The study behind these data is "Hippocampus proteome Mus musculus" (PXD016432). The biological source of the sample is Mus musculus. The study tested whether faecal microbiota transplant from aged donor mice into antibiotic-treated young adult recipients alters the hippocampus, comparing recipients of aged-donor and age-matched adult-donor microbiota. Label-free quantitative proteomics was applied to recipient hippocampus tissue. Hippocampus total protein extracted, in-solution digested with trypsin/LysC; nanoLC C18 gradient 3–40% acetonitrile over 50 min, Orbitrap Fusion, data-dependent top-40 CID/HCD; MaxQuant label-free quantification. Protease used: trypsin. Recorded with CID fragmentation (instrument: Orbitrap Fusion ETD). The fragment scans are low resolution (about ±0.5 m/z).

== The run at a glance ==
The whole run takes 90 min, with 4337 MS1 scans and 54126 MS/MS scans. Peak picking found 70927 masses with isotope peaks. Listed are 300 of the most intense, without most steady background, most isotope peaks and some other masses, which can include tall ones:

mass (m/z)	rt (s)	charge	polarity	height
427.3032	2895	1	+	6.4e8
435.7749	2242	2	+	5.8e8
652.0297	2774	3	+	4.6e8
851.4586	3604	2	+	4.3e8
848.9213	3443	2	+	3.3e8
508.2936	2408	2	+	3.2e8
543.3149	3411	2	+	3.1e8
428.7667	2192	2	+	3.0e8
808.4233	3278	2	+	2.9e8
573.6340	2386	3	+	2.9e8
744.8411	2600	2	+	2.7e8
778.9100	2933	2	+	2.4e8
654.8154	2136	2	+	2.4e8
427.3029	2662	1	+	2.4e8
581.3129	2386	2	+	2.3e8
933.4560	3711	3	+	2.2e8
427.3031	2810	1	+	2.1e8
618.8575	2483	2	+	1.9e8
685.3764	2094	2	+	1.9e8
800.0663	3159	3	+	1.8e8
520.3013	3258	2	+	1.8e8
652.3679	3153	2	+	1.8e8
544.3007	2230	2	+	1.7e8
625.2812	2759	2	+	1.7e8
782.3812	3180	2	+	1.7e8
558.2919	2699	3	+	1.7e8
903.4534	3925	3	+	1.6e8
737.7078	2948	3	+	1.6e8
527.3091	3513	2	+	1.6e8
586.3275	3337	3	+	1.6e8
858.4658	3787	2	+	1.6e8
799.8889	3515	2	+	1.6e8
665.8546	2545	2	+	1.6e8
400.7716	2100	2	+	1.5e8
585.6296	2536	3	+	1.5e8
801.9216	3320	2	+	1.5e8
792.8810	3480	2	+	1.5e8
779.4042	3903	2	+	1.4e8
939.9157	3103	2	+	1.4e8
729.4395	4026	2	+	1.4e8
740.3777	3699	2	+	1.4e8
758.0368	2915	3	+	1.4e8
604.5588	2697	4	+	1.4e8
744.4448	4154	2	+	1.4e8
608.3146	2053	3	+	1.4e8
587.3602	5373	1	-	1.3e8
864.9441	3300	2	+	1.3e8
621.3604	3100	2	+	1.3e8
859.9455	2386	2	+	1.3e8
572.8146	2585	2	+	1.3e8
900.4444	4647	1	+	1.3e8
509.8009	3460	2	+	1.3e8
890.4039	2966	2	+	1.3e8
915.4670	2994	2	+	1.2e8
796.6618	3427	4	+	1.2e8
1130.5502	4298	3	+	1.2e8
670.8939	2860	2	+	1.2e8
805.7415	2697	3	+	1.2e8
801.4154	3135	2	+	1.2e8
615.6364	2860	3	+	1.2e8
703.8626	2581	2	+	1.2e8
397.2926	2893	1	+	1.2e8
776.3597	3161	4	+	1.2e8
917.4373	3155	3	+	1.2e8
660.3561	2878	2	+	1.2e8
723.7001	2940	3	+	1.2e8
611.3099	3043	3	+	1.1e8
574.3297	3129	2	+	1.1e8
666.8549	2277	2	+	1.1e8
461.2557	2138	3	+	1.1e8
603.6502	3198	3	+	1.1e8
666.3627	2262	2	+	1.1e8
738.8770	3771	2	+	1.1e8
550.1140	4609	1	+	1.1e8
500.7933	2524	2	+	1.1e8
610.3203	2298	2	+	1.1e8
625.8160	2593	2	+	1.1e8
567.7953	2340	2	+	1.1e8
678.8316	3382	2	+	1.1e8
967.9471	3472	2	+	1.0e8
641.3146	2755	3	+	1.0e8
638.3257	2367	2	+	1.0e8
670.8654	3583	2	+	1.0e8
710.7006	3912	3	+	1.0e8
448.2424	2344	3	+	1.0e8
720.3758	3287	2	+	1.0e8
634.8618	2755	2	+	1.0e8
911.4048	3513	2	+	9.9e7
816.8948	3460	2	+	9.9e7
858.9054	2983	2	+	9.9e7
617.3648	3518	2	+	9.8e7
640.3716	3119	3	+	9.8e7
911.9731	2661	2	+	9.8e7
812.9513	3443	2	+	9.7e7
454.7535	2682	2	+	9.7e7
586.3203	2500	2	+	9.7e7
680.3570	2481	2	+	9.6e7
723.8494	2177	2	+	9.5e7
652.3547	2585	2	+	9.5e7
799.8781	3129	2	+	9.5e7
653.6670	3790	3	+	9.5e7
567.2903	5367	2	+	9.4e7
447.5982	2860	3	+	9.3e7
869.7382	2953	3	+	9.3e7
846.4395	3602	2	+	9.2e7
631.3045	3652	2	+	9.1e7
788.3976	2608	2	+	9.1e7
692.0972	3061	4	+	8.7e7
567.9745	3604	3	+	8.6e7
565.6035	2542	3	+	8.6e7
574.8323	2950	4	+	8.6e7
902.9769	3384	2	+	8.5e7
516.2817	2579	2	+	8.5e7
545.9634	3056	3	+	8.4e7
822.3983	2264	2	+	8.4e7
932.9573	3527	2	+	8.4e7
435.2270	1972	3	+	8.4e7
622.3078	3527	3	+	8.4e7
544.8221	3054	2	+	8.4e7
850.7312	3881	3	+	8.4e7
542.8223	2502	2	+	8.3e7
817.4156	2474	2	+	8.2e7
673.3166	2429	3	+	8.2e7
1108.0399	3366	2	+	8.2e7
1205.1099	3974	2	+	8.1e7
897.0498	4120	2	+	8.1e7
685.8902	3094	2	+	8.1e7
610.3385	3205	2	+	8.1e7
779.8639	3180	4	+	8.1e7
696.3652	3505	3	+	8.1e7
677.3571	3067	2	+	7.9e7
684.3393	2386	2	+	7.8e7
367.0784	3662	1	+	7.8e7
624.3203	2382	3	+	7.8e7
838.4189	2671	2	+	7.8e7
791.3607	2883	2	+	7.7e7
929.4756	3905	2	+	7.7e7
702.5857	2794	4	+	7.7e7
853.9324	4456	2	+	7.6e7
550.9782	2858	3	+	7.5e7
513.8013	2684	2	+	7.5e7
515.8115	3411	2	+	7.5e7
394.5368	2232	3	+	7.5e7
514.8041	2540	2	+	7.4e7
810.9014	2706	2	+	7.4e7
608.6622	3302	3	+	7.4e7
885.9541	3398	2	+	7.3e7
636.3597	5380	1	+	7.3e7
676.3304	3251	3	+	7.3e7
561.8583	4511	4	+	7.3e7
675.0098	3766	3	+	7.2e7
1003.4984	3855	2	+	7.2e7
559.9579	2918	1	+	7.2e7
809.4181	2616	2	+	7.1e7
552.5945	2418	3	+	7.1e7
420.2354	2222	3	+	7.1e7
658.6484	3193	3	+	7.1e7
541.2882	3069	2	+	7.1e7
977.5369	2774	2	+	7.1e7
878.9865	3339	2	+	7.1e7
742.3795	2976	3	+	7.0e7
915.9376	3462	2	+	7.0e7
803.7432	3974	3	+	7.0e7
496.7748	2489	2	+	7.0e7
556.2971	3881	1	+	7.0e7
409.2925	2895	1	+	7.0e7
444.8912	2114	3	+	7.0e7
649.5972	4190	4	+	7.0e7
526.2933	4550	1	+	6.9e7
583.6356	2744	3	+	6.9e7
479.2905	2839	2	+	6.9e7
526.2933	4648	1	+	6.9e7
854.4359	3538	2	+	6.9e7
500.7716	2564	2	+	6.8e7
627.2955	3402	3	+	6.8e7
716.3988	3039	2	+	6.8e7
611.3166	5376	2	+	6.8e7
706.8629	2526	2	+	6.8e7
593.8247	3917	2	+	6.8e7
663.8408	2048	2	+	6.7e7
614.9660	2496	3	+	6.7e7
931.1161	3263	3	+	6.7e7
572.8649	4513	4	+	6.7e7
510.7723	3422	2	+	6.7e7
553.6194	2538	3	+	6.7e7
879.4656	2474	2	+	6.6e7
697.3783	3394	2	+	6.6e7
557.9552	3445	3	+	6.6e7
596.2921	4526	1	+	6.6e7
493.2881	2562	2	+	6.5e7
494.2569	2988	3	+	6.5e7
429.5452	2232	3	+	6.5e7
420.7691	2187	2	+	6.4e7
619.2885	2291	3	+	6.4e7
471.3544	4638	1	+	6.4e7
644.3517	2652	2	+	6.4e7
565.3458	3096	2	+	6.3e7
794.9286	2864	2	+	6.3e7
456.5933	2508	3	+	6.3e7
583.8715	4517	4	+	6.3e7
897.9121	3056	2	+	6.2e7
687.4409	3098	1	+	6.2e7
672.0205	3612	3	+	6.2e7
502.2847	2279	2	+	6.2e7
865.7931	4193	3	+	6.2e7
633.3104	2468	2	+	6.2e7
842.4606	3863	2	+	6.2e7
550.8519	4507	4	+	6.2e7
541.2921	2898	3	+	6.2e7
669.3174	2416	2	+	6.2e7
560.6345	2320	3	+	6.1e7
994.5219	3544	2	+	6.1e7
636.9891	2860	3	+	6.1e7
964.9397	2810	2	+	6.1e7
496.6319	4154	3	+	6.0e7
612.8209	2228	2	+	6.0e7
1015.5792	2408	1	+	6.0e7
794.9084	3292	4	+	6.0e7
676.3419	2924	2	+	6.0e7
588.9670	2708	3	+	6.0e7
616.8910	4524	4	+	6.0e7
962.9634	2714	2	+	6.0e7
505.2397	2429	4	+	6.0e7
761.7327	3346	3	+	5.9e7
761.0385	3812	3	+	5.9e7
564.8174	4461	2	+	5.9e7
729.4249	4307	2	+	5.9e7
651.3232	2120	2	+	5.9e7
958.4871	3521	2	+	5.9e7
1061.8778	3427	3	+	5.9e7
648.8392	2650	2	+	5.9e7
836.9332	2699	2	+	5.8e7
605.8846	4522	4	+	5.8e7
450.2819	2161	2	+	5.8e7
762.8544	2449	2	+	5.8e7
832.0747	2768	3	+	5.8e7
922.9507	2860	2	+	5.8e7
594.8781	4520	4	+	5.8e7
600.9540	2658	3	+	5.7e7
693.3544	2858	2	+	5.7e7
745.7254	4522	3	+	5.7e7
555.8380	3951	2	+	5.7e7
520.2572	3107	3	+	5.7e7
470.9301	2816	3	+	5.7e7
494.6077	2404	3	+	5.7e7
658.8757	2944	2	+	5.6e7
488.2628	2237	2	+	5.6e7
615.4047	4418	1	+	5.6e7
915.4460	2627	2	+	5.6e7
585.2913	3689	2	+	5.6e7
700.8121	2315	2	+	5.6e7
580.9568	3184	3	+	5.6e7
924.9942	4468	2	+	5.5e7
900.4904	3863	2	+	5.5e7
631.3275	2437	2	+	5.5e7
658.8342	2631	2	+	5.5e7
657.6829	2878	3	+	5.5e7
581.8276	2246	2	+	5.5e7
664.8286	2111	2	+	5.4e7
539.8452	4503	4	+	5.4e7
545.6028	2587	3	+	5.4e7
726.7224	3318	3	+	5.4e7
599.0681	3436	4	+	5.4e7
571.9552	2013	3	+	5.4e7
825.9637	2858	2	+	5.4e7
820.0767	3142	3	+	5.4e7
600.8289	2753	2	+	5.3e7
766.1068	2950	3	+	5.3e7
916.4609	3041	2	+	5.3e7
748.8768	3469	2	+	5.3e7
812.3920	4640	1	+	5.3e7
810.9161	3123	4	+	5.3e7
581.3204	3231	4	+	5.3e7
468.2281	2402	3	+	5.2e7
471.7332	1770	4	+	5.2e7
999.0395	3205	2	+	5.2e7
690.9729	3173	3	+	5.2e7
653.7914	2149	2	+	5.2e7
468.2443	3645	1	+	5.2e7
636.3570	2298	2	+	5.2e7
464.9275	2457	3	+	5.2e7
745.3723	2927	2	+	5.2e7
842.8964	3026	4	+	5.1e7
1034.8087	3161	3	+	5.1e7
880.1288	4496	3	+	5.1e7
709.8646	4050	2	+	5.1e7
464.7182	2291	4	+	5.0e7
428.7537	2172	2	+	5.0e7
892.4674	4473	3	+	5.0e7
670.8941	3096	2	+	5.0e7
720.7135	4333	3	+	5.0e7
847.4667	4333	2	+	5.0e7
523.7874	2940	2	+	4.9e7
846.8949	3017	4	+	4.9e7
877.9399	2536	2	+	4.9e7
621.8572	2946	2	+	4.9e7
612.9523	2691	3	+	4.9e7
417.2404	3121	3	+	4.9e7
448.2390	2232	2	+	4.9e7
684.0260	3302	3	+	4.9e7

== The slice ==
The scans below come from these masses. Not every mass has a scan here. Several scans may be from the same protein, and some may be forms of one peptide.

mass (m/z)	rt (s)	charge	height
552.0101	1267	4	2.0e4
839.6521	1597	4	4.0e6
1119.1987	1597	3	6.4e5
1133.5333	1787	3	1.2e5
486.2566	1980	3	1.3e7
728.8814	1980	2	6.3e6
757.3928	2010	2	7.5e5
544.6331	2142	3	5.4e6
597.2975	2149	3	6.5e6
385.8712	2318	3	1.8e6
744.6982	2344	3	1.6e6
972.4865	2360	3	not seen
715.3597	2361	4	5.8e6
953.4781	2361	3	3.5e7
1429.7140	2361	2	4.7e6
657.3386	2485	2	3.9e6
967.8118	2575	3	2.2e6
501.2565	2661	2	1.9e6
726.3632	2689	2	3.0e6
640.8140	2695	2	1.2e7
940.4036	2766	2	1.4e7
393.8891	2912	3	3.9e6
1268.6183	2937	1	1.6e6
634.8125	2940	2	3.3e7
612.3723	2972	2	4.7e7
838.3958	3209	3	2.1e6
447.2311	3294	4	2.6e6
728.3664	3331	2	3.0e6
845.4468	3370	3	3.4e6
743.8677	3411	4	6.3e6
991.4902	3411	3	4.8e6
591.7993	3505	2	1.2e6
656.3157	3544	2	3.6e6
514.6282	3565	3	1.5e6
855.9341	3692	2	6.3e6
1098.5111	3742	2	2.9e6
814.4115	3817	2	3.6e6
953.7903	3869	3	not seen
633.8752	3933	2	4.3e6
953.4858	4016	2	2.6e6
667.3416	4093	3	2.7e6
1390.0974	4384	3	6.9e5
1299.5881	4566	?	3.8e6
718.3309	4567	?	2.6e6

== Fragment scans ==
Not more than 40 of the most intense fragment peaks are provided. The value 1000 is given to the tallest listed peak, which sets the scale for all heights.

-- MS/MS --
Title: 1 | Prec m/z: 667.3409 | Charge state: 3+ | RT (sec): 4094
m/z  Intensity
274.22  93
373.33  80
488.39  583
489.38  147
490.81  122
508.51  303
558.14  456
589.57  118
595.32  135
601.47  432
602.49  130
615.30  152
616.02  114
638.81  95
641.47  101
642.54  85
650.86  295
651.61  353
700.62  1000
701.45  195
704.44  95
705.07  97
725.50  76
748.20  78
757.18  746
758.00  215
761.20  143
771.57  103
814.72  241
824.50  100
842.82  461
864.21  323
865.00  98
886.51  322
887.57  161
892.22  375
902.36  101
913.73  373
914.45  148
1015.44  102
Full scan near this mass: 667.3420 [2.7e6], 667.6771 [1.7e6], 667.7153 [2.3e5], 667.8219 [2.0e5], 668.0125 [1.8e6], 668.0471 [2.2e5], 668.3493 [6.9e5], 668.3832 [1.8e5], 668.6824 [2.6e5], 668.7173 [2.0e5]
Putative IDs: {"[Carbamidomethyl]-GHYTEGAELVDAVLDVVR": "about even, 60%", "GH[Carbamidomethyl]YTEGAELVDAVLDVVR": "less likely, 15%", "GHYTEGAE[Carbamidomethyl]LVDAVLDVVR": "less likely, 5%", "GHYTE[Carbamidomethyl]GAELVDAVLDVVR": "less likely, 5%"}
Localization is not certain.
Annotated peaks under the best match:
* 274.22 = y2 +VR
* 373.33 = y3 +V
* 488.39 = y4 +D
* 601.47 = y5 +L
* 771.57 = y7 +AV
* 886.51 = y8 +D
* 902.36 = b8
* 1015.44 = b9 +L
* 508.51 = b9(2+)
* 558.14 = b10(2+) +V
* 615.30 = b11(2+) +D
* 650.86 = b12(2+) +A
* 757.18 = b14(2+) +VL
* 814.72 = b15(2+) +D
* 864.21 = b16(2+) +V
* 913.73 = b17(2+) +V
* 748.20 = b14-18(2+)
* 700.62 = y6 or b13(2+)
* 489.38 = y4 iso1
* 602.49 = y5 iso1
* 887.57 = y8 iso1

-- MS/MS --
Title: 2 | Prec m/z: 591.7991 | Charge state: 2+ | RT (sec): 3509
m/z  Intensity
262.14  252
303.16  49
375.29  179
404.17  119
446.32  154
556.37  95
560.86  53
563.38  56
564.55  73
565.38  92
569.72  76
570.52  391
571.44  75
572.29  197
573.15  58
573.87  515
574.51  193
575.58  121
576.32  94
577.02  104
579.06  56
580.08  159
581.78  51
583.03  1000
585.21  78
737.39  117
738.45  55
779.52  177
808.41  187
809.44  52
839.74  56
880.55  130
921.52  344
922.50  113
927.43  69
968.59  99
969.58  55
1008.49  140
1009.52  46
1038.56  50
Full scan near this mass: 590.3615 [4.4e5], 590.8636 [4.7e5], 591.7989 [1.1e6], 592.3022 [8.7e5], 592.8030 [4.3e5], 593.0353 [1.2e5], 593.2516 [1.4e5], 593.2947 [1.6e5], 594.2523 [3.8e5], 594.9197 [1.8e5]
Putative IDs: {"[Carbamyl]-TSATWFALSR": "highly likely, 90%"}
Annotated peaks:
* 262.14 = y2 +SR
* 375.29 = y3 +L
* 446.32 = y4 +A
* 779.52 = y6 +WF
* 880.55 = y7 +T
* 1038.56 = y9 +SA
* 303.16 = b3 +[Carbamyl]-TSA
* 404.17 = b4 +T
* 737.39 = b6 +WF
* 808.41 = b7 +A
* 921.52 = b8 +L
* 1008.49 = b9 +S
* 576.32 = y5-17
* 572.29 = b5-18
* 583.03 = p-18(2+)
* 573.15 = b5-18 iso1
* 738.45 = b6 iso1
* 809.44 = b7 iso1
* 922.50 = b8 iso1
* 1009.52 = b9 iso1

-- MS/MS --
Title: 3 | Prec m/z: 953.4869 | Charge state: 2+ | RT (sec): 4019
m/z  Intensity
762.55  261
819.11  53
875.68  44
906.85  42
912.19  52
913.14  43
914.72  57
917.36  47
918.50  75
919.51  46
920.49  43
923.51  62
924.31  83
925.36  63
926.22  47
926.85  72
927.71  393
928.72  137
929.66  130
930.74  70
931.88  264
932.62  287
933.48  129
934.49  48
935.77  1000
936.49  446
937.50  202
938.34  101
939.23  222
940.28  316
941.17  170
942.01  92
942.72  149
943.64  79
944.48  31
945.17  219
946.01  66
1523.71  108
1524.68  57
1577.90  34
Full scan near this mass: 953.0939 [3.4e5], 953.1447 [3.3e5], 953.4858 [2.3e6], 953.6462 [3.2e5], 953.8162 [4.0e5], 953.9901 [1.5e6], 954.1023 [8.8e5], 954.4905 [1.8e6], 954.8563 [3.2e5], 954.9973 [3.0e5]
Putative IDs: {"[Carbamyl]-LLLPGWC[Carbamidomethyl]HLTVEDGPR": "about even, 40%", "another sequence or form": "about even, 60%"}
Annotated peaks:
* 1523.71 = y13
* 762.55 = y13(2+)
* 819.11 = y14(2+) +L
* 875.68 = y15(2+) +L
* 1577.90 = b13
* 1524.68 = y13 iso1

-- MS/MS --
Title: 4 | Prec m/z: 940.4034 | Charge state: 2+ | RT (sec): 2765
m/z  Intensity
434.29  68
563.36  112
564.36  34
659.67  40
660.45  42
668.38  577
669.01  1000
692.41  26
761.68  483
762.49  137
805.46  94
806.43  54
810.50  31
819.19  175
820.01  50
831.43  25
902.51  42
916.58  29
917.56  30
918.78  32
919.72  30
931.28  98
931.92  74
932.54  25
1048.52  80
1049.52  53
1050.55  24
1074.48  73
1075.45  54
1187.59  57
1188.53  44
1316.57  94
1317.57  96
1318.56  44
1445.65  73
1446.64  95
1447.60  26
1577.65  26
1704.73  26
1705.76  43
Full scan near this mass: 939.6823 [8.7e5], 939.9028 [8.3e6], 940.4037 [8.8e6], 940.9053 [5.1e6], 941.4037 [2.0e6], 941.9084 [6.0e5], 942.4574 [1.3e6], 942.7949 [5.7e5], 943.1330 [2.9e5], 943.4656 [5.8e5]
Putative IDs: {"[Carbamyl]-AEDADMRNELEEMQR": "highly likely, 85%", "another sequence or form": "less likely, 15%"}
Annotated peaks:
* 434.29 = y3 +MQR
* 563.36 = y4 +E
* 692.41 = y5 +E
* 805.46 = y6 +L
* 1048.52 = y8 +NE
* 668.38 = y10(2+) +MR
* 761.68 = y12(2+) +AD
* 819.19 = y13(2+) +D
* 1075.45 = b9
* 1188.53 = b10 +L
* 1317.57 = b11 +E
* 1446.64 = b12 +E
* 1577.65 = b13 +M
* 1705.76 = b14 +Q
* 916.58 = y7-18
* 917.56 = y7-17
* 1187.59 = y9-17
* 931.28 = p-18(2+)
* 564.36 = y4 iso1
* 806.43 = y6 iso1
* 1049.52 = y8 iso1
* 1447.60 = b12 iso1

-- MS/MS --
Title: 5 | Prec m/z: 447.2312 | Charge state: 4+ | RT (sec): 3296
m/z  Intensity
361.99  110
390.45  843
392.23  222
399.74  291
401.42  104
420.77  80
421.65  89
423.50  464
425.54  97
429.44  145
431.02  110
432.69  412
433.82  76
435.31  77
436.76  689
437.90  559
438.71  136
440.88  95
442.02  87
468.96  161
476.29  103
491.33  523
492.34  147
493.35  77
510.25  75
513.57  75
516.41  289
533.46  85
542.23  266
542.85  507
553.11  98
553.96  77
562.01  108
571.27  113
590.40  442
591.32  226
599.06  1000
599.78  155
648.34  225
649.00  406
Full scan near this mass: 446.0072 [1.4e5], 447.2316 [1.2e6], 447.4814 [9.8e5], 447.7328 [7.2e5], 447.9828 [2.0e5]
Putative IDs: {"[Carbamyl]-FREWHHFLVVNMK": "about even, 55%", "another sequence or form": "about even, 45%"}
Annotated peaks:
* 392.23 = y3 +NMK
* 491.33 = y4 +V
* 590.40 = y5 +V
* 476.29 = b3 +[Carbamyl]-FRE
* 468.96 = b6(2+) +WHH
* 542.23 = b7(2+) +F
* 599.06 = b8(2+) +L
* 648.34 = b9(2+) +V
* 492.34 = y4 iso1
* 591.32 = y5 iso1

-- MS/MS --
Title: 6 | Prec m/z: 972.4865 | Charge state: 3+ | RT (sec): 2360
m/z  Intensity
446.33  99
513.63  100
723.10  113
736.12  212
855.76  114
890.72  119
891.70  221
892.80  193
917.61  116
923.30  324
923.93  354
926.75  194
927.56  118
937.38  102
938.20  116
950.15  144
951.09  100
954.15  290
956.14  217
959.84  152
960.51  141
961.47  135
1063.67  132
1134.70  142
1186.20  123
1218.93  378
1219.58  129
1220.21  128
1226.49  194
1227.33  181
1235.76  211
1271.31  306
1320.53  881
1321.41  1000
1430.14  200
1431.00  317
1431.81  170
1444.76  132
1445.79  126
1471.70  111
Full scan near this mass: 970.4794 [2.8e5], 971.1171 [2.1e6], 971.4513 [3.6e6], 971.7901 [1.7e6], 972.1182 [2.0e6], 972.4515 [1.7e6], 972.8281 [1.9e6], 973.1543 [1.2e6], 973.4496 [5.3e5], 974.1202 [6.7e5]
Putative IDs: {"[Carbamidomethyl]-APAPAAPAAAEPQAEAPAAAASSEQSVAVKE": "less likely, 15%", "APAPAAPAAAEPQAE[Carbamidomethyl]APAAAASSEQSVAVKE": "less likely, 15%", "APAPAAPAAAE[Carbamidomethyl]PQAEAPAAAASSEQSVAVKE": "less likely, 5%", "another sequence or form": "more likely than not, 65%"}
Localization is not certain.
Annotated peaks under the best match:
* 446.33 = y4
* 1063.67 = y10
* 1134.70 = y11 +A
* 1444.76 = y15
* 723.10 = y15(2+)
* 1226.49 = y26(2+)
* 1471.70 = b16
* 891.70 = b20(2+)
* 1186.20 = b26(2+)
* 1235.76 = b27(2+) +V
* 1271.31 = b28(2+) +A
* 1320.53 = b29(2+) +V
* 1445.79 = y15 iso1

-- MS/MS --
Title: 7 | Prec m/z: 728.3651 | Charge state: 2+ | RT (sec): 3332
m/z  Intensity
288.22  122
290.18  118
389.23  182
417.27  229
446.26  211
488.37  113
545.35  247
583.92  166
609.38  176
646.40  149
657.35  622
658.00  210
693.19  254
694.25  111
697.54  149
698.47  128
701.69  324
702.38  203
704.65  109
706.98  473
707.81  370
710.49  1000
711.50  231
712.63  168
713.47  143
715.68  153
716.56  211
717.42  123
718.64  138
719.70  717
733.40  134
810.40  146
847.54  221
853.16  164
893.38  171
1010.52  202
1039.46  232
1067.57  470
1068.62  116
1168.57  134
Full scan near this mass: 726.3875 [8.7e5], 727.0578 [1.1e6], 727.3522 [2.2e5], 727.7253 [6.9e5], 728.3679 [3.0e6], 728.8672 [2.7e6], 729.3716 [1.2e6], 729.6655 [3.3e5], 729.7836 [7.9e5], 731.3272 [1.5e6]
Putative IDs: {"[Carbamyl]-VFVGYNSTGAELR": "highly likely, 90%"}
Annotated peaks:
* 288.22 = y2 +LR
* 417.27 = y3 +E
* 488.37 = y4 +A
* 545.35 = y5 +G
* 646.40 = y6 +T
* 733.40 = y7 +S
* 847.54 = y8 +N
* 1010.52 = y9 +Y
* 1067.57 = y10 +G
* 583.92 = y11(2+) +V
* 657.35 = y12(2+) +F
* 290.18 = b2 +[Carbamyl]-VF
* 389.23 = b3 +V
* 446.26 = b4 +G
* 609.38 = b5 +Y
* 810.40 = b7 +NS
* 1039.46 = b10 +TGA
* 1168.57 = b11 +E
* 893.38 = b8-18
* 719.70 = p-18(2+)
* 1068.62 = y10 iso1

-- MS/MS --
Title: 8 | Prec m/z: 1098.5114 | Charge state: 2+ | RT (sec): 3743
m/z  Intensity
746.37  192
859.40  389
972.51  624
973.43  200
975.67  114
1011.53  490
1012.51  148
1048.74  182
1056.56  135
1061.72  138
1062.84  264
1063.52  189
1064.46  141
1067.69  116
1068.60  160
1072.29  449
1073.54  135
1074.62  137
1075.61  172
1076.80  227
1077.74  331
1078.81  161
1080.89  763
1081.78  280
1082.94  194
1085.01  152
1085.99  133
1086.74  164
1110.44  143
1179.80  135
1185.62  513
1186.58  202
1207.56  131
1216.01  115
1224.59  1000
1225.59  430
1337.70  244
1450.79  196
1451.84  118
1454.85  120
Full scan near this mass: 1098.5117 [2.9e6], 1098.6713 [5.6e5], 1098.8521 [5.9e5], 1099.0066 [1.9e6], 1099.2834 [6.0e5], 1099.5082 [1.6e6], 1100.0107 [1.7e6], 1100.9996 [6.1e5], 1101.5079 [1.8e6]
Putative IDs: {"[Carbamyl]-GQC[Carbamidomethyl]DLELINVC[Carbamidomethyl]NENSLFK": "about even, 40%", "another sequence or form": "about even, 60%"}
Annotated peaks:
* 1011.53 = y8
* 1110.44 = y9 +V
* 1224.59 = y10 +N
* 1337.70 = y11 +I
* 1450.79 = y12 +L
* 1048.74 = y17(2+)
* 746.37 = b6
* 859.40 = b7 +L
* 972.51 = b8 +I
* 1185.62 = b10 +NV
* 1207.56 = y10-17
* 1068.60 = b9-18
* 973.43 = b8 iso1
* 1012.51 = y8 iso1
* 1186.58 = b10 iso1
* 1225.59 = y10 iso1
* 1451.84 = y12 iso1

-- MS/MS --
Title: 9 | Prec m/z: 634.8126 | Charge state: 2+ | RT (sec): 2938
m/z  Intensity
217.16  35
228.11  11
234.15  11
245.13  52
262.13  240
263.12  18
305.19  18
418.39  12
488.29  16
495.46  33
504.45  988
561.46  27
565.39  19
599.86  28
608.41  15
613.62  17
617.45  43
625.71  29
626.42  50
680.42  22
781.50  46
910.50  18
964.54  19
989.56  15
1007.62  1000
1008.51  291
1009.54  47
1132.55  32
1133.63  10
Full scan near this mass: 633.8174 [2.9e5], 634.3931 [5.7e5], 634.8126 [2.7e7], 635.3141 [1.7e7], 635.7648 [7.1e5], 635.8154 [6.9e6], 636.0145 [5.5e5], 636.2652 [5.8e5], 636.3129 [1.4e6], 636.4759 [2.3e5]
Putative IDs: {"FNPETDFLTGK": "almost certain, 99%"}
Annotated peaks:
* 305.19 = y3 +TGK
* 418.39 = y4 +L
* 680.42 = y6 +DF
* 781.50 = y7 +T
* 1007.62 = y9 +PE
* 504.45 = y9(2+)
* 262.13 = b2 +FN
* 488.29 = b4 +PE
* 964.54 = b8
* 989.56 = y9-18
* 495.46 = y9-18(2+)
* 245.13 = b2-17
* 234.15 = a2
* 625.71 = p-18(2+)
* 1008.51 = y9 iso1

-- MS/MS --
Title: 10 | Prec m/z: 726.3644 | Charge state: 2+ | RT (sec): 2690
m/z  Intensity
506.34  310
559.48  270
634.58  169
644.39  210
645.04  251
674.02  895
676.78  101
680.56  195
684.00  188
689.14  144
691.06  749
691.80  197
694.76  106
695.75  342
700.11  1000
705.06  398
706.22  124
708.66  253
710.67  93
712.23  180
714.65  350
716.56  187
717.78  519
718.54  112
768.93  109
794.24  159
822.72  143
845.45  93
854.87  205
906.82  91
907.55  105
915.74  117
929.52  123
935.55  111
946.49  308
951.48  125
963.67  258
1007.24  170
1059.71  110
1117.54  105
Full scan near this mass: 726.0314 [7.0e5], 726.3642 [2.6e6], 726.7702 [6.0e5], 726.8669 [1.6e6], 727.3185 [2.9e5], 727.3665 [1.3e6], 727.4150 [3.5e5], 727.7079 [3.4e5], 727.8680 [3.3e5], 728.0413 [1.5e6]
Putative IDs: unknown

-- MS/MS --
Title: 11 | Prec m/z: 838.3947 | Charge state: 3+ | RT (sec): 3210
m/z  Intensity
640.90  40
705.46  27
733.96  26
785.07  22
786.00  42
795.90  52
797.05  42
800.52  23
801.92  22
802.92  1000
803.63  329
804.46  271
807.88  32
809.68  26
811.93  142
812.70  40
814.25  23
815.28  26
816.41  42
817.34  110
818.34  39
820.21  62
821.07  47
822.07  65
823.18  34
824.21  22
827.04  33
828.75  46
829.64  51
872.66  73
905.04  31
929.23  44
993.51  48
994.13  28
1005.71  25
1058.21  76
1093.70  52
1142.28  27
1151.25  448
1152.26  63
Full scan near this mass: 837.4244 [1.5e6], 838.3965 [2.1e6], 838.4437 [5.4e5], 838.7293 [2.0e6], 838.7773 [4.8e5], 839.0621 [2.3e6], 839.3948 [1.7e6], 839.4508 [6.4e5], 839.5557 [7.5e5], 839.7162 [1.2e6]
Putative IDs: {"LVDAEELNYWTC[Carbamidomethyl]KGEGEIC[Carbamidomethyl]VK": "almost certain, 99%"}
Annotated peaks:
* 705.46 = y6
* 640.90 = y11(2+)
* 733.96 = y12(2+) +W
* 993.51 = y16(2+)
* 1151.25 = y19(2+) +DAE
* 811.93 = b13(2+)
* 816.41 = y7-18
* 817.34 = y7-17
* 802.92 = b13-18(2+)
* 818.34 = y7-17 iso1

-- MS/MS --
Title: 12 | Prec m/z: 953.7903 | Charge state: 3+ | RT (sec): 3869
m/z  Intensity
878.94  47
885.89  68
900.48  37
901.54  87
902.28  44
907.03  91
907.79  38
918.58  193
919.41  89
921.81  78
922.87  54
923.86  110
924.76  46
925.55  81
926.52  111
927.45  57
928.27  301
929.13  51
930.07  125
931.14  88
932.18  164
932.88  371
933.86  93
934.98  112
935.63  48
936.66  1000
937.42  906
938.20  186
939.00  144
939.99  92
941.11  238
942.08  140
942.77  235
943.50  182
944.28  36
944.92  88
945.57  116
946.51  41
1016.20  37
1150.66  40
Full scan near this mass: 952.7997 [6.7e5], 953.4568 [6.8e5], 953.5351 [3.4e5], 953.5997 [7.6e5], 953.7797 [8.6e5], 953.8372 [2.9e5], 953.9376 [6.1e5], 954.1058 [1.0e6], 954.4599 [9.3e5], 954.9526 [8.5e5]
Putative IDs: no confident match

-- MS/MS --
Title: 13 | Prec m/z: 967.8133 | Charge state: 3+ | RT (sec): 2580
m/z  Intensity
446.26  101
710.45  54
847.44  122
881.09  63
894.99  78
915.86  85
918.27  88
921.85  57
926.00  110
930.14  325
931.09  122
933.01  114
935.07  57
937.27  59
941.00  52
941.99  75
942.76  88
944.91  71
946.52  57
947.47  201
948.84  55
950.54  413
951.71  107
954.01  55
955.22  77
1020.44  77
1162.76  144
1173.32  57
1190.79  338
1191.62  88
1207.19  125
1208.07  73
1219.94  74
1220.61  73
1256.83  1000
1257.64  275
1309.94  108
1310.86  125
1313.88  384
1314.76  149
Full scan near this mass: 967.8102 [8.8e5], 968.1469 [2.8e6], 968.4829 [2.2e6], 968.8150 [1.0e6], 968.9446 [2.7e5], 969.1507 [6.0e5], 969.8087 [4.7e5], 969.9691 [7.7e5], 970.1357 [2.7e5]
Putative IDs: unidentified

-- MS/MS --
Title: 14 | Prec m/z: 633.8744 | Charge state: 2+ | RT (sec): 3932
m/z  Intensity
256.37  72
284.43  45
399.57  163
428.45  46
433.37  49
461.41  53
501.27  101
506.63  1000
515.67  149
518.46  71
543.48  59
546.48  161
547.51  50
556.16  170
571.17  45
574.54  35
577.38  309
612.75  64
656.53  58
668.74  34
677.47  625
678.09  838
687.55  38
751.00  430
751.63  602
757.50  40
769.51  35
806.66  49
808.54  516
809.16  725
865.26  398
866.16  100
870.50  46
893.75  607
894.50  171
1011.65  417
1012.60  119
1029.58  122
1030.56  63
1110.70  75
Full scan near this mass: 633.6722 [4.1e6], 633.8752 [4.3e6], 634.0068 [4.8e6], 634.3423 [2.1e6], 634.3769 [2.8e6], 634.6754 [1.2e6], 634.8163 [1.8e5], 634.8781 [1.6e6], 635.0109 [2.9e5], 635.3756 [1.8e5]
Putative IDs: {"[Carbamyl]-IVPNILLEQGK": "more likely than not, 70%", "another sequence or form": "less likely, 30%"}
Annotated peaks:
* 461.41 = y4
* 574.54 = y5 +L
* 687.55 = y6 +L
* 1011.65 = y9 +PNI
* 506.63 = y9(2+)
* 1110.70 = y10 +V
* 556.16 = y10(2+)
* 256.37 = b2 +[Carbamyl]-IV
* 806.66 = b7
* 1012.60 = y9 iso1

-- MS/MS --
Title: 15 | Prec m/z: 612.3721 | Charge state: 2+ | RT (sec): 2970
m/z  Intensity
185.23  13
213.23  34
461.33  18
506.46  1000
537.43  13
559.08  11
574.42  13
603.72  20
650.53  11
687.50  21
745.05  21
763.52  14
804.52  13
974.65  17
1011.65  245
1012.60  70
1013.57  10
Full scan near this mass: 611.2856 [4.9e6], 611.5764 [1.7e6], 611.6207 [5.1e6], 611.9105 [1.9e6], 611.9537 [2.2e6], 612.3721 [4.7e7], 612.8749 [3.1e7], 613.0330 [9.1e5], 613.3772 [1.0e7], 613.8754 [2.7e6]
Putative IDs: {"IVPNILLEQGK": "highly likely, 90%"}
Annotated peaks:
* 461.33 = y4
* 687.50 = y6 +LL
* 1011.65 = y9 +PNI
* 506.46 = y9(2+)
* 213.23 = b2 +IV
* 537.43 = b5 +PNI
* 650.53 = b6 +L
* 763.52 = b7 +L
* 185.23 = a2
* 603.72 = p-18(2+)
* 1012.60 = y9 iso1

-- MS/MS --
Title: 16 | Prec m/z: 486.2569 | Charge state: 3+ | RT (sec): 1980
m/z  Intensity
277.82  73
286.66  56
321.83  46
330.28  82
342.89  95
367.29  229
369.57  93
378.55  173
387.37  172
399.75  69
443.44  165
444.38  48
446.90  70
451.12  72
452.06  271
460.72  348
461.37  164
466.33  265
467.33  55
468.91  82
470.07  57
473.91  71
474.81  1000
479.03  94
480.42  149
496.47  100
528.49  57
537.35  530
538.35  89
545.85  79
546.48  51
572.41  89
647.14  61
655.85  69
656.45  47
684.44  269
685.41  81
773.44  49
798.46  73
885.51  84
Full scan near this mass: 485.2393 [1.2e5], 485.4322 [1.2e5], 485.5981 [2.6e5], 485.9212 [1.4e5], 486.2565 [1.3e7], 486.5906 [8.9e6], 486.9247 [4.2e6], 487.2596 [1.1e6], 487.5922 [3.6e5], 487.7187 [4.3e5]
Putative IDs: {"SRVTQSNFAVGYK": "almost certain, 99%"}
Annotated peaks:
* 367.29 = y3 +GYK
* 466.33 = y4 +V
* 537.35 = y5 +A
* 684.44 = y6 +F
* 342.89 = y6(2+)
* 798.46 = y7 +N
* 399.75 = y7(2+)
* 885.51 = y8 +S
* 443.44 = y8(2+)
* 572.41 = b5
* 286.66 = b5(2+)
* 330.28 = b6(2+) +S
* 773.44 = b7 +N
* 387.37 = b7(2+)
* 460.72 = b8(2+) +F
* 496.47 = b9(2+) +A
* 545.85 = b10(2+) +V
* 655.85 = b12(2+) +GY
* 480.42 = p-18(3+)
* 467.33 = y4 iso1
* 538.35 = y5 iso1

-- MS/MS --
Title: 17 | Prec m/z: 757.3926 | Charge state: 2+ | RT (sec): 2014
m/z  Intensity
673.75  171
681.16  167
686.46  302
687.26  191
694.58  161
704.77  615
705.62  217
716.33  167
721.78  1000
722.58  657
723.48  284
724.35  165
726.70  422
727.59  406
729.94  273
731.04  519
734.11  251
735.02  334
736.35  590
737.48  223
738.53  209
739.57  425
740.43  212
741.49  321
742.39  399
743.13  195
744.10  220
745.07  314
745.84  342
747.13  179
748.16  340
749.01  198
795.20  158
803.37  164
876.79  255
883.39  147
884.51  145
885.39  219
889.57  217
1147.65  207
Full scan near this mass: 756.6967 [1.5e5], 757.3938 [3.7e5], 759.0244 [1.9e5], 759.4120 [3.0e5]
Putative IDs: no peptide assigned

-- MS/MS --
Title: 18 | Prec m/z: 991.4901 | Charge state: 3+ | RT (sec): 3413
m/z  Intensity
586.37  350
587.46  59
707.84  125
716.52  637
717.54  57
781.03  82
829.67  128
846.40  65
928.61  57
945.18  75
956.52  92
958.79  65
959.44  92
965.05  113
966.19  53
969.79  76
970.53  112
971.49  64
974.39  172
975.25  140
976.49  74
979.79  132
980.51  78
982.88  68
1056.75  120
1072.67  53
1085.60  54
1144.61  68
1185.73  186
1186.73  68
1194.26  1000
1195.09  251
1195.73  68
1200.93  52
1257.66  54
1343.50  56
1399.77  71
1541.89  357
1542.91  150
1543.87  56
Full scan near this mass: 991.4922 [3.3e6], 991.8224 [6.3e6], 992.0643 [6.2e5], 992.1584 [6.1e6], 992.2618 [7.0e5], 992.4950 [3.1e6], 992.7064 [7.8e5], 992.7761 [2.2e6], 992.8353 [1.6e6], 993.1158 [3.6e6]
Putative IDs: {"RVTNDARENEMDENLEQVSGIIGNLR": "almost certain, 99%"}
Annotated peaks:
* 829.67 = y8
* 928.61 = y9 +V
* 1056.75 = y10 +Q
* 1541.89 = y14
* 1194.26 = y21(2+)
* 586.37 = b5
* 716.52 = b12(2+)
* 781.03 = b13(2+) +E
* 1072.67 = b18(2+)
* 1144.61 = b20(2+) +SG
* 1257.66 = b22(2+) +II
* 1343.50 = b24(2+) +GN
* 1185.73 = y11 or b10
* 587.46 = b5 iso1
* 1542.91 = y14 iso1

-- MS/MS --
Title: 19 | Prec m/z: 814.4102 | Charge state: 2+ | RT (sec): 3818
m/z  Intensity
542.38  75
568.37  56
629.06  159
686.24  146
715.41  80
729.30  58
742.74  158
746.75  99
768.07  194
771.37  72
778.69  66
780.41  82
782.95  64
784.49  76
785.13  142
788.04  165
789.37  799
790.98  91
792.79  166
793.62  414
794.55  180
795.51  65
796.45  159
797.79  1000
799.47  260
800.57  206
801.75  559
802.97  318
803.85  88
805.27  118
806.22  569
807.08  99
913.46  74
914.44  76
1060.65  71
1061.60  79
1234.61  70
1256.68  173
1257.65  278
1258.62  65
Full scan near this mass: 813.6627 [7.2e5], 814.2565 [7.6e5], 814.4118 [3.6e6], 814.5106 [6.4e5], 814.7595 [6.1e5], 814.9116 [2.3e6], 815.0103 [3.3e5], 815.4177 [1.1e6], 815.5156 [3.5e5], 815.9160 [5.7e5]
Putative IDs: {"[Carbamyl]-TLNPVFNEQFTFK": "highly likely, 85%", "another sequence or form": "less likely, 15%"}
Annotated peaks:
* 542.38 = y4
* 799.47 = y6 +EQ
* 913.46 = y7 +N
* 1060.65 = y8 +F
* 1256.68 = y10 +PV
* 629.06 = y10(2+)
* 742.74 = y12(2+) +LN
* 568.37 = b5
* 715.41 = b6 +F
* 805.27 = p-18(2+)
* 806.22 = p-17(2+)

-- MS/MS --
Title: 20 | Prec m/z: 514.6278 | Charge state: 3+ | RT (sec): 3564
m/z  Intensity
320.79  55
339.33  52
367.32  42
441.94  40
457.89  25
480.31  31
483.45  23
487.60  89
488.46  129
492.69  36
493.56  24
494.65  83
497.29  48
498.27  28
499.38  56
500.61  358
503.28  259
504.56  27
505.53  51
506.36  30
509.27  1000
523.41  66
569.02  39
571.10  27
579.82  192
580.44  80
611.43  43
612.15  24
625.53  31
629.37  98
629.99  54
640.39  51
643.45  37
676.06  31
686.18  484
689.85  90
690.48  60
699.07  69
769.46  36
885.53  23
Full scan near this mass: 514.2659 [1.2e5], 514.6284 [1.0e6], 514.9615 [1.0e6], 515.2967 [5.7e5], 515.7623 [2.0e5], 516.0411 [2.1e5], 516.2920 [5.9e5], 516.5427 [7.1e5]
Putative IDs: {"[Carbamyl]-KLVLYLEHNLEK": "highly likely, 85%", "another sequence or form": "less likely, 15%"}
Annotated peaks:
* 503.28 = y4
* 640.39 = y5 +H
* 769.46 = y6 +E
* 441.94 = y7(2+) +L
* 523.41 = y8(2+) +Y
* 579.82 = y9(2+) +L
* 629.37 = y10(2+) +V
* 686.18 = y11(2+) +L
* 497.29 = b4
* 480.31 = b4-17
* 689.85 = b11-17(2+) or b11-18(2+)

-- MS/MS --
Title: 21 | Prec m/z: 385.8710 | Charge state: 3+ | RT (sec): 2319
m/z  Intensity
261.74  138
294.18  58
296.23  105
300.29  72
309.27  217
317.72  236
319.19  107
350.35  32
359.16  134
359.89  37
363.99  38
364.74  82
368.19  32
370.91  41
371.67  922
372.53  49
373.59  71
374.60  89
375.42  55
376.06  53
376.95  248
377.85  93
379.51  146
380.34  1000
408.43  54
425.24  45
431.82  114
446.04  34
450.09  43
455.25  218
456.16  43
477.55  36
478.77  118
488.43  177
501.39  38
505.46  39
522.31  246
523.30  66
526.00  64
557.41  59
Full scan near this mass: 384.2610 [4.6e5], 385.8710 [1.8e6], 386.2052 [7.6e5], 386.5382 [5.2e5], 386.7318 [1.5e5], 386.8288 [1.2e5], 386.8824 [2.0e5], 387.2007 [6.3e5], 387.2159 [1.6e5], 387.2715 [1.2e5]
Putative IDs: {"[Carbamyl]-HLPKDPMFK": "highly likely, 85%", "another sequence or form": "less likely, 15%"}
Annotated peaks:
* 425.24 = y3 +MFK
* 522.31 = y4 +P
* 261.74 = y4(2+)
* 319.19 = y5(2+) +D
* 488.43 = y8(2+) +LPK
* 317.72 = b5(2+)
* 431.82 = y7(2+) or b7(2+)
* 523.30 = y4 iso1

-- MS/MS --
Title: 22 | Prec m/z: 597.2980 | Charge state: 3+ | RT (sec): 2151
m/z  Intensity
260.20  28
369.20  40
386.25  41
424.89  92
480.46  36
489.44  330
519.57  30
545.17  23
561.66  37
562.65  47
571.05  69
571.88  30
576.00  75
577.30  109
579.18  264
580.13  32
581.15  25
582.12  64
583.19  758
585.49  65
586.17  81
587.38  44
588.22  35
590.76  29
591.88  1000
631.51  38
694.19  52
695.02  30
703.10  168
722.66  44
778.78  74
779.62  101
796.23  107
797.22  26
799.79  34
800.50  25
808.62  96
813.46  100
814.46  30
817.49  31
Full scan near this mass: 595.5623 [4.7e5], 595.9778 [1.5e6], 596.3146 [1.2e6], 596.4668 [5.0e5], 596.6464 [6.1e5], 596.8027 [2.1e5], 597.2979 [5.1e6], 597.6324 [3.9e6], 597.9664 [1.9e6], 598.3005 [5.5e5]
Putative IDs: {"[Carbamyl]-RADQLADESLESTRR": "more likely than not, 80%", "another sequence or form": "less likely, 20%"}
Annotated peaks:
* 424.89 = y7(2+)
* 489.44 = y8(2+) +E
* 703.10 = y12(2+)
* 796.23 = y14(2+) +AD
* 386.25 = b3 +[Carbamyl]-RAD
* 813.46 = b7
* 808.62 = b14(2+)
* 369.20 = b3-17
* 814.46 = b7 iso1

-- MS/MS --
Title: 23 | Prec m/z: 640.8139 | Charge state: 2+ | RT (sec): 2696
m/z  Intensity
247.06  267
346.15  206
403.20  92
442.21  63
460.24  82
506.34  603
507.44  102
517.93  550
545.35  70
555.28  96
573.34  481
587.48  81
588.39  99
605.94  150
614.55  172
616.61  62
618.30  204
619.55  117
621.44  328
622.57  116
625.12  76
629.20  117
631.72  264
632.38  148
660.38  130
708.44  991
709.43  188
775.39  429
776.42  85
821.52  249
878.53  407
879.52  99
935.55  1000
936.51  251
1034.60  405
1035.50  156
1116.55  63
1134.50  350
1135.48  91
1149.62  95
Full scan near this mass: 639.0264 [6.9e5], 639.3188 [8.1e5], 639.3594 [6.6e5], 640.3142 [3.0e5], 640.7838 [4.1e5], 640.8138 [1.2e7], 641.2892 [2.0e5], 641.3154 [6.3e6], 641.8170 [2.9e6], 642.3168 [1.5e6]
Putative IDs: {"MDVGGLSDPYVK": "almost certain, 99%"}
Annotated peaks:
* 506.34 = y4
* 621.44 = y5 +D
* 708.44 = y6 +S
* 821.52 = y7 +L
* 878.53 = y8 +G
* 935.55 = y9 +G
* 1034.60 = y10 +V
* 517.93 = y10(2+)
* 1149.62 = y11 +D
* 247.06 = b2 +MD
* 346.15 = b3 +V
* 403.20 = b4 +G
* 460.24 = b5 +G
* 573.34 = b6 +L
* 660.38 = b7 +S
* 775.39 = b8 +D
* 1134.50 = b11 +PYV
* 442.21 = b5-18
* 555.28 = b6-18
* 1116.55 = b11-18
* 545.35 = a6
* 631.72 = p-18(2+)
* 507.44 = y4 iso1
* 622.57 = y5 iso1
* 709.43 = y6 iso1
* 776.42 = b8 iso1
* 879.52 = y8 iso1
* 936.51 = y9 iso1
* 1135.48 = b11 iso1

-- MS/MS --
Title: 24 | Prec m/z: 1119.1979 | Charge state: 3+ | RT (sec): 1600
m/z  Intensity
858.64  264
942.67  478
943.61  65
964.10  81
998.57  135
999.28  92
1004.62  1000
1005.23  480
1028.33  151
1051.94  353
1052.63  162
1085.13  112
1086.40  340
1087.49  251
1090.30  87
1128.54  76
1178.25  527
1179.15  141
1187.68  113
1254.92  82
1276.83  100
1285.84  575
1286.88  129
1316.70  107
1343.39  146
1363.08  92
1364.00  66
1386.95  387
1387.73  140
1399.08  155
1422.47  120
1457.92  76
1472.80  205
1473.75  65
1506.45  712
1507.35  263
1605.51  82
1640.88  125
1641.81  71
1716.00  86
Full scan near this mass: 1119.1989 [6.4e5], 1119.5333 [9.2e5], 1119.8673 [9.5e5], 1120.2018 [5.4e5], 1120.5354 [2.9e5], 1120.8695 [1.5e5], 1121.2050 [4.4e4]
Putative IDs: {"SDAAPAASDSKPSSAEPAPSSKETPAASEAPSSAAK": "highly likely, 90%"}
Annotated peaks:
* 1187.68 = y13
* 1316.70 = y14 +E
* 1716.00 = y18
* 858.64 = y18(2+)
* 942.67 = y20(2+) +PA
* 1178.25 = y25(2+)
* 1285.84 = y27(2+) +SK
* 1343.39 = y28(2+) +D
* 1386.95 = y29(2+) +S
* 1422.47 = y30(2+) +A
* 1457.92 = y31(2+) +A
* 1506.45 = y32(2+) +P
* 1004.62 = y32(3+)
* 1028.33 = y33(3+) +A
* 1051.94 = y34(3+) +A
* 1090.30 = y35(3+) +D
* 1472.80 = b16
* 1640.88 = b18 +PA
* 1085.13 = b23(2+)
* 1363.08 = b29(2+)
* 1399.08 = b30(2+) +A
* 1605.51 = b35(2+)
* 1276.83 = y27-18(2+)
* 1086.40 = y23(2+) or y12
* 1473.75 = b16 iso1
* 1641.81 = b18 iso1

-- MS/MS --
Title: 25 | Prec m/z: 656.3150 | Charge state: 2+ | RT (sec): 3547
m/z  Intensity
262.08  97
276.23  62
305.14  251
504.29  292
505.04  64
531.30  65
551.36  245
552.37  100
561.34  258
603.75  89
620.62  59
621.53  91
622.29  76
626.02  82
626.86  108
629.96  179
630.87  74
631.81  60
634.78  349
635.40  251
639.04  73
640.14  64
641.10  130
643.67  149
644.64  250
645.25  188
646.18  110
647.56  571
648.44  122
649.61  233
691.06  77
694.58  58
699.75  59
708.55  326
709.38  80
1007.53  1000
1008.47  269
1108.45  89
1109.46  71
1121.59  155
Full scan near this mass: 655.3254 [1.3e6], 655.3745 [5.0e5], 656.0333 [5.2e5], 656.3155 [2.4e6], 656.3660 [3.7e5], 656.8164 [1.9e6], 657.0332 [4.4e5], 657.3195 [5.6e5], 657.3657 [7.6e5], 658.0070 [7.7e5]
Relative to scan 9, this peptide measures about 43.00 Da heavier. The peaks in common include scan 9's y9 and y9(2+). Moved by the same mass: that scan's b4 to 531.30.
Putative IDs: {"[Carbamyl]-FNPETDFLTGK": "highly likely, 90%"}
Annotated peaks:
* 1007.53 = y9
* 504.29 = y9(2+)
* 1121.59 = y10 +N
* 561.34 = y10(2+)
* 531.30 = b4
* 1108.45 = b9
* 305.14 = b2 or y3
* 647.56 = p-18(2+)
* 1008.47 = y9 iso1
* 1109.46 = b9 iso1

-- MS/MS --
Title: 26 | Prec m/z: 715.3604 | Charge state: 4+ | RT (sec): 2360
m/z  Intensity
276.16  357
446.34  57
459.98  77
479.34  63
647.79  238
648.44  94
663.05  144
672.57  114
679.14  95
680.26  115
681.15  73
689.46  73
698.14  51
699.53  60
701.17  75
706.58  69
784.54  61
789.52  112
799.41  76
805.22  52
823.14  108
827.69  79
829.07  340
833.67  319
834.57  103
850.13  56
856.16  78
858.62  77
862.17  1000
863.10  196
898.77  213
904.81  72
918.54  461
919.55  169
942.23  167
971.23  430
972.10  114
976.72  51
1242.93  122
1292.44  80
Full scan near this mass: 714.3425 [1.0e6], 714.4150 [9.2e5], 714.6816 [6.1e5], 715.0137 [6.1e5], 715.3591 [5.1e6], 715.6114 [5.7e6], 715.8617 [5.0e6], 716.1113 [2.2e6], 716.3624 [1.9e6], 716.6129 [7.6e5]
Putative IDs: {"APAPAAPAAAEPQAEAPAAAASSEQSVAVKE": "highly likely, 90%"}
Annotated peaks:
* 276.16 = y2 +KE
* 446.34 = y4 +AV
* 823.14 = y17(2+)
* 858.62 = y18(2+) +A
* 971.23 = y20(2+) +PQ
* 479.34 = b6
* 789.52 = b10
* 918.54 = b11 +E
* 459.98 = b11(2+)
* 672.57 = b15(2+)
* 827.69 = b19(2+)
* 898.77 = b21(2+) +AA
* 942.23 = b22(2+) +S
* 1242.93 = b28(2+)
* 1292.44 = b29(2+) +V
* 919.55 = b11 iso1

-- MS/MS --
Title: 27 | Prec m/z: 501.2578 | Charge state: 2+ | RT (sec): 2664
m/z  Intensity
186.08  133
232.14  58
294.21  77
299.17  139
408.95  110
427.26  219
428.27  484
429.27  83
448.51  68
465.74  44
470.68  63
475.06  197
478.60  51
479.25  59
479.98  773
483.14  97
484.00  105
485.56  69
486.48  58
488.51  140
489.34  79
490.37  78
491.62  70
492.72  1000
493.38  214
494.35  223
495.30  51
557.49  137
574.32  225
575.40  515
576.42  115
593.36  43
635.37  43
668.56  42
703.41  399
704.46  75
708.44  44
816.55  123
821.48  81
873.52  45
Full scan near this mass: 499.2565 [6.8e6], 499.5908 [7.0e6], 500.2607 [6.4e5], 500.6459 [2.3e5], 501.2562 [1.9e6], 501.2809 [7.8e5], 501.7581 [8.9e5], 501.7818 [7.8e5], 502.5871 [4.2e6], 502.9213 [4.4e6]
Putative IDs: {"[Carbamyl]-HDIIGEFK": "highly likely, 90%"}
Annotated peaks:
* 294.21 = y2 +FK
* 479.98 = y4 +GE
* 593.36 = y5 +I
* 821.48 = y7 +DI
* 408.95 = b3 +[Carbamyl]-HDI
* 708.44 = b6 +IGE
* 428.27 = b7(2+) +F

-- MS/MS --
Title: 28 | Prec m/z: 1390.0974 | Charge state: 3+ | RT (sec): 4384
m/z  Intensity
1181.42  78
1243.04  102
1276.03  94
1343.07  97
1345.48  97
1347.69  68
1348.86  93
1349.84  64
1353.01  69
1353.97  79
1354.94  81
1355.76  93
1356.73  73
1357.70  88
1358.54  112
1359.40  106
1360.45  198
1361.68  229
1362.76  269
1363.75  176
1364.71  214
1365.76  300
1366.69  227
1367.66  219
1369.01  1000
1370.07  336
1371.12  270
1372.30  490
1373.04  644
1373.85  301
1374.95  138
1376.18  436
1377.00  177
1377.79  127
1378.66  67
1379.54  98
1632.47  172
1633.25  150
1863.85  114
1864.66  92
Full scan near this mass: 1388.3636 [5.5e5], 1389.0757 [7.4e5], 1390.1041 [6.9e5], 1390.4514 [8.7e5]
Putative IDs: {"QVDVPTLTGAFGILASHVPTLQ[Deamidated]VLRPGLVVVHTEDGTTTK": "less likely, 25%", "QVDVPTLTGAFGILASHVPTLQVLRPGLVVVHTEDGTTTK as its M+1 isotope": "less likely, 15%", "another sequence or form": "about even, 60%"}
The extra dalton could be deamidation or an isotope peak.
Annotated peaks under the best match:
* 1181.42 = y22(2+)
* 1343.07 = y25(2+) +SHV
* 1863.85 = y36(2+)
* 1376.18 = b27-18(2+)

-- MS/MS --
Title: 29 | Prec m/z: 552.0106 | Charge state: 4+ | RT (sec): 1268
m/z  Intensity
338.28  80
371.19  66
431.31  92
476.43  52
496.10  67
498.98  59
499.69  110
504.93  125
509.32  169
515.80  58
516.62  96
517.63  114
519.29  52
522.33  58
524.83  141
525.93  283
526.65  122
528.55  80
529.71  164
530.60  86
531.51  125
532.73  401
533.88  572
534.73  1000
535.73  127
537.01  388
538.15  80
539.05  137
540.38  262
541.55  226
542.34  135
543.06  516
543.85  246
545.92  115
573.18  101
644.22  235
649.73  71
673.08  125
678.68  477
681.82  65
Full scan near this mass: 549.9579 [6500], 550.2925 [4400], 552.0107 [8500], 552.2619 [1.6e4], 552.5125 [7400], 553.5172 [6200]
Putative IDs: {"[Carbamyl]-ESTEEKPKDAADGEAKAEEK": "about even, 40%", "another sequence or form": "about even, 60%"}
Annotated peaks:
* 476.43 = y4
* 678.68 = y19(3+)
* 534.73 = b15(3+)

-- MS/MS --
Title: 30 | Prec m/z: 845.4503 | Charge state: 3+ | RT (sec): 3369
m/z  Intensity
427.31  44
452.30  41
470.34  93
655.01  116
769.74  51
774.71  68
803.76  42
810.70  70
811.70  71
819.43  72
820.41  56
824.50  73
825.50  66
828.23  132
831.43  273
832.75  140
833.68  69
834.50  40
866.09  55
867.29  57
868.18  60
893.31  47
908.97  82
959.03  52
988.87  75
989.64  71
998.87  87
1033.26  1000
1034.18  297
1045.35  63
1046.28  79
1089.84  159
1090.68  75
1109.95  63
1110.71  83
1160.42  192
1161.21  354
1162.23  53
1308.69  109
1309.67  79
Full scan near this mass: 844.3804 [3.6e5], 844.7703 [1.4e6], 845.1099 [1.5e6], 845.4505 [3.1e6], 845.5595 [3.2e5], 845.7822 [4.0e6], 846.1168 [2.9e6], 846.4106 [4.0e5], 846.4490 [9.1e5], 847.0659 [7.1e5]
Putative IDs: {"[Carbamyl]-GQKIPIFSAAGLPHNEIAAQIC[Carbamidomethyl]R": "less likely, 35%", "another sequence or form": "more likely than not, 65%"}
Annotated peaks:
* 831.43 = y7
* 1308.69 = y11
* 655.01 = y11(2+)
* 1033.26 = y19(2+)
* 1089.84 = y20(2+) +I
* 470.34 = b4
* 908.97 = b17(2+)
* 452.30 = b4-18
* 1309.67 = y11 iso1

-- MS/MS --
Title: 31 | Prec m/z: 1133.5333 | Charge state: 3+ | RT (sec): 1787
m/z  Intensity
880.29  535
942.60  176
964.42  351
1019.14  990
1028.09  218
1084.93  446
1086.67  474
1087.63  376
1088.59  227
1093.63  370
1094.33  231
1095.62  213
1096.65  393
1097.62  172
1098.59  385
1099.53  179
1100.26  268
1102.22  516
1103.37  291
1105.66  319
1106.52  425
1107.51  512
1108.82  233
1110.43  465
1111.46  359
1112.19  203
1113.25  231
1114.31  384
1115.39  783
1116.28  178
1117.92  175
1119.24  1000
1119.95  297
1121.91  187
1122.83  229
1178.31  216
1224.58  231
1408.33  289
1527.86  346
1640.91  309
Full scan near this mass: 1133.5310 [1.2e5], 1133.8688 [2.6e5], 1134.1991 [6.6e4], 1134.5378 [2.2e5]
Putative IDs: {"[Carbamyl]-SDAAPAASDSKPSSAEPAPSSKETPAASEAPSSAAK": "less likely, 20%", "SDAAPAASDSKPSSAEPAPSSK[Carbamyl]ETPAASEAPSSAAK": "less likely, 10%", "another sequence or form": "more likely than not, 70%"}
Localization is not certain.
Annotated peaks under the best match:
* 1086.67 = y12
* 942.60 = y20(2+)
* 1178.31 = y25(2+)
* 1106.52 = b23(2+)
* 1084.93 = b35(3+)
* 1087.63 = y12 iso1

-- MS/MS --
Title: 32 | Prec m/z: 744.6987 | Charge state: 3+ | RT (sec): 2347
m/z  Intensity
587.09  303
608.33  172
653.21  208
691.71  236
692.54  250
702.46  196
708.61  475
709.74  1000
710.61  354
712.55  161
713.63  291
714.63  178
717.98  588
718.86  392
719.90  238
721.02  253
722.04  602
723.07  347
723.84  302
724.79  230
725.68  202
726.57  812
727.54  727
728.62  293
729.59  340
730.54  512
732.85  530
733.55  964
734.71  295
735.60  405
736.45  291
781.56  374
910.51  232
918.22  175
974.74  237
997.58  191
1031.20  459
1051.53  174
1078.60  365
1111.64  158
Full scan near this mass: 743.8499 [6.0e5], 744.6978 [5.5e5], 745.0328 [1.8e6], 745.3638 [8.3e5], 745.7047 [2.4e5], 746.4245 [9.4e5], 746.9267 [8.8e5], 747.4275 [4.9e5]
Putative IDs: {"[Carbamyl]-KLLEAHEEQNSEAYTEAVK": "highly likely, 85%", "another sequence or form": "less likely, 15%"}
Annotated peaks:
* 781.56 = y7
* 910.51 = y8 +E
* 997.58 = y9 +S
* 1111.64 = y10 +N
* 918.22 = y16(2+)
* 974.74 = y17(2+) +L
* 1031.20 = y18(2+) +L
* 735.60 = b6
* 726.57 = b12(2+)
* 692.54 = y6-18

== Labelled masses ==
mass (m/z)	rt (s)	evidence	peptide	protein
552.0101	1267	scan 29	[Carbamyl]-ESTEEKPKDAADGEAKAEEK (only a guess)	Basp1, if the peptide is right
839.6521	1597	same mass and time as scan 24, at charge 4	SDAAPAASDSKPSSAEPAPSSKETPAASEAPSSAAK	Basp1
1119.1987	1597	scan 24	SDAAPAASDSKPSSAEPAPSSKETPAASEAPSSAAK	Basp1
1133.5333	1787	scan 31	[Carbamyl]-SDAAPAASDSKPSSAEPAPSSKETPAASEAPSSAAK (only a guess)	Basp1, if the peptide is right
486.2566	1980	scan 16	SRVTQSNFAVGYK	Vdac1
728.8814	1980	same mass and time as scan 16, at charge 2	SRVTQSNFAVGYK	Vdac1
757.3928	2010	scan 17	unlabelled	-
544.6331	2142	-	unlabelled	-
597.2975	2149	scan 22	[Carbamyl]-RADQLADESLESTRR (uncertain)	Snap25, if the peptide is right
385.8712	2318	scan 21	[Carbamyl]-HLPKDPMFK	Cs
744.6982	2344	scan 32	[Carbamyl]-KLLEAHEEQNSEAYTEAVK	Napb
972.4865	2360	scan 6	[Carbamidomethyl]-APAPAAPAAAEPQAEAPAAAASSEQSVAVKE (only a guess)	Basp1, if the peptide is right
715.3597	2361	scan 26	APAPAAPAAAEPQAEAPAAAASSEQSVAVKE	Basp1
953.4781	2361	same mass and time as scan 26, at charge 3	APAPAAPAAAEPQAEAPAAAASSEQSVAVKE	Basp1
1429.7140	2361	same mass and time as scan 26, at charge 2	APAPAAPAAAEPQAEAPAAAASSEQSVAVKE	Basp1
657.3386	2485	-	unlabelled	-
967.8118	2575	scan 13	unlabelled	-
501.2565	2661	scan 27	[Carbamyl]-HDIIGEFK	Syt1
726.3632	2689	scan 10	unlabelled	-
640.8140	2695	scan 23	MDVGGLSDPYVK	Syt1 (or a close relative)
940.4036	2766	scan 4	[Carbamyl]-AEDADMRNELEEMQR	Snap25
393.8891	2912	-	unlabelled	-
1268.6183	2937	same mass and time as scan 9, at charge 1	FNPETDFLTGK	Aco2
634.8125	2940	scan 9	FNPETDFLTGK	Aco2
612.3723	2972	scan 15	IVPNILLEQGK	Cs
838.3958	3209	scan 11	LVDAEELNYWTC[Carbamidomethyl]KGEGEIC[Carbamidomethyl]VK	Acsl6
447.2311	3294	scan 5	[Carbamyl]-FREWHHFLVVNMK (uncertain)	Pebp1, if the peptide is right
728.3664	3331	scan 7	[Carbamyl]-VFVGYNSTGAELR	Syt1
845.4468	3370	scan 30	[Carbamyl]-GQKIPIFSAAGLPHNEIAAQIC[Carbamidomethyl]R (only a guess)	Atp6v1b2 (or a close relative), if the peptide is right
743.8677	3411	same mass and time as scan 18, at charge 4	RVTNDARENEMDENLEQVSGIIGNLR	Snap25
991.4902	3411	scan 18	RVTNDARENEMDENLEQVSGIIGNLR	Snap25
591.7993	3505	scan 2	[Carbamyl]-TSATWFALSR	Atp1a1
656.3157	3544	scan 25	[Carbamyl]-FNPETDFLTGK	Aco2
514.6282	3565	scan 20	[Carbamyl]-KLVLYLEHNLEK	Psap
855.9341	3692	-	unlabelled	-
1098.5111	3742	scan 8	[Carbamyl]-GQC[Carbamidomethyl]DLELINVC[Carbamidomethyl]NENSLFK (only a guess)	Cltc, if the peptide is right
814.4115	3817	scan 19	[Carbamyl]-TLNPVFNEQFTFK	Syt1
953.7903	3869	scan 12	unlabelled	-
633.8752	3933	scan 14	[Carbamyl]-IVPNILLEQGK (uncertain)	Cs, if the peptide is right
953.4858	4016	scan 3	[Carbamyl]-LLLPGWC[Carbamidomethyl]HLTVEDGPR (only a guess)	Ncdn, if the peptide is right
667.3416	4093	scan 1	[Carbamidomethyl]-GHYTEGAELVDAVLDVVR (site uncertain)	Tubb4a
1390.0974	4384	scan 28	QVDVPTLTGAFGILASHVPTLQ[Deamidated]VLRPGLVVVHTEDGTTTK (only a guess)	Atp5f1d, if the peptide is right
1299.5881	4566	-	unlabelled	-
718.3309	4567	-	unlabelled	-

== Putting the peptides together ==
- Scans 4 and 18: 2 peptides of Synaptosomal-associated protein 25 (Snap25, P60879). These scans cover residues 2-16 and 136-161 of its 206 residues. Scan 22 may belong here too.
- Scans 7, 19, 23 and 27: 4 peptides of Synaptotagmin-1 (Syt1, P46096). These scans cover residues 201-213, 237-244, 302-313 and 376-388 of its 421 residues. 1 of the peptides could also come from a close relative.
- Scans 15 and 21: 2 peptides of Citrate synthase, mitochondrial (Cs, Q9CZU6). These scans cover residues 367-375 and 383-393 of its 464 residues. Scan 14 may belong here too.
- Scans 24 and 26: 2 peptides of Brain acid soluble protein 1 (Basp1, Q91XV3). These scans cover residues 160-226 of its 226 residues. Scans 6, 29 and 31 may belong here too.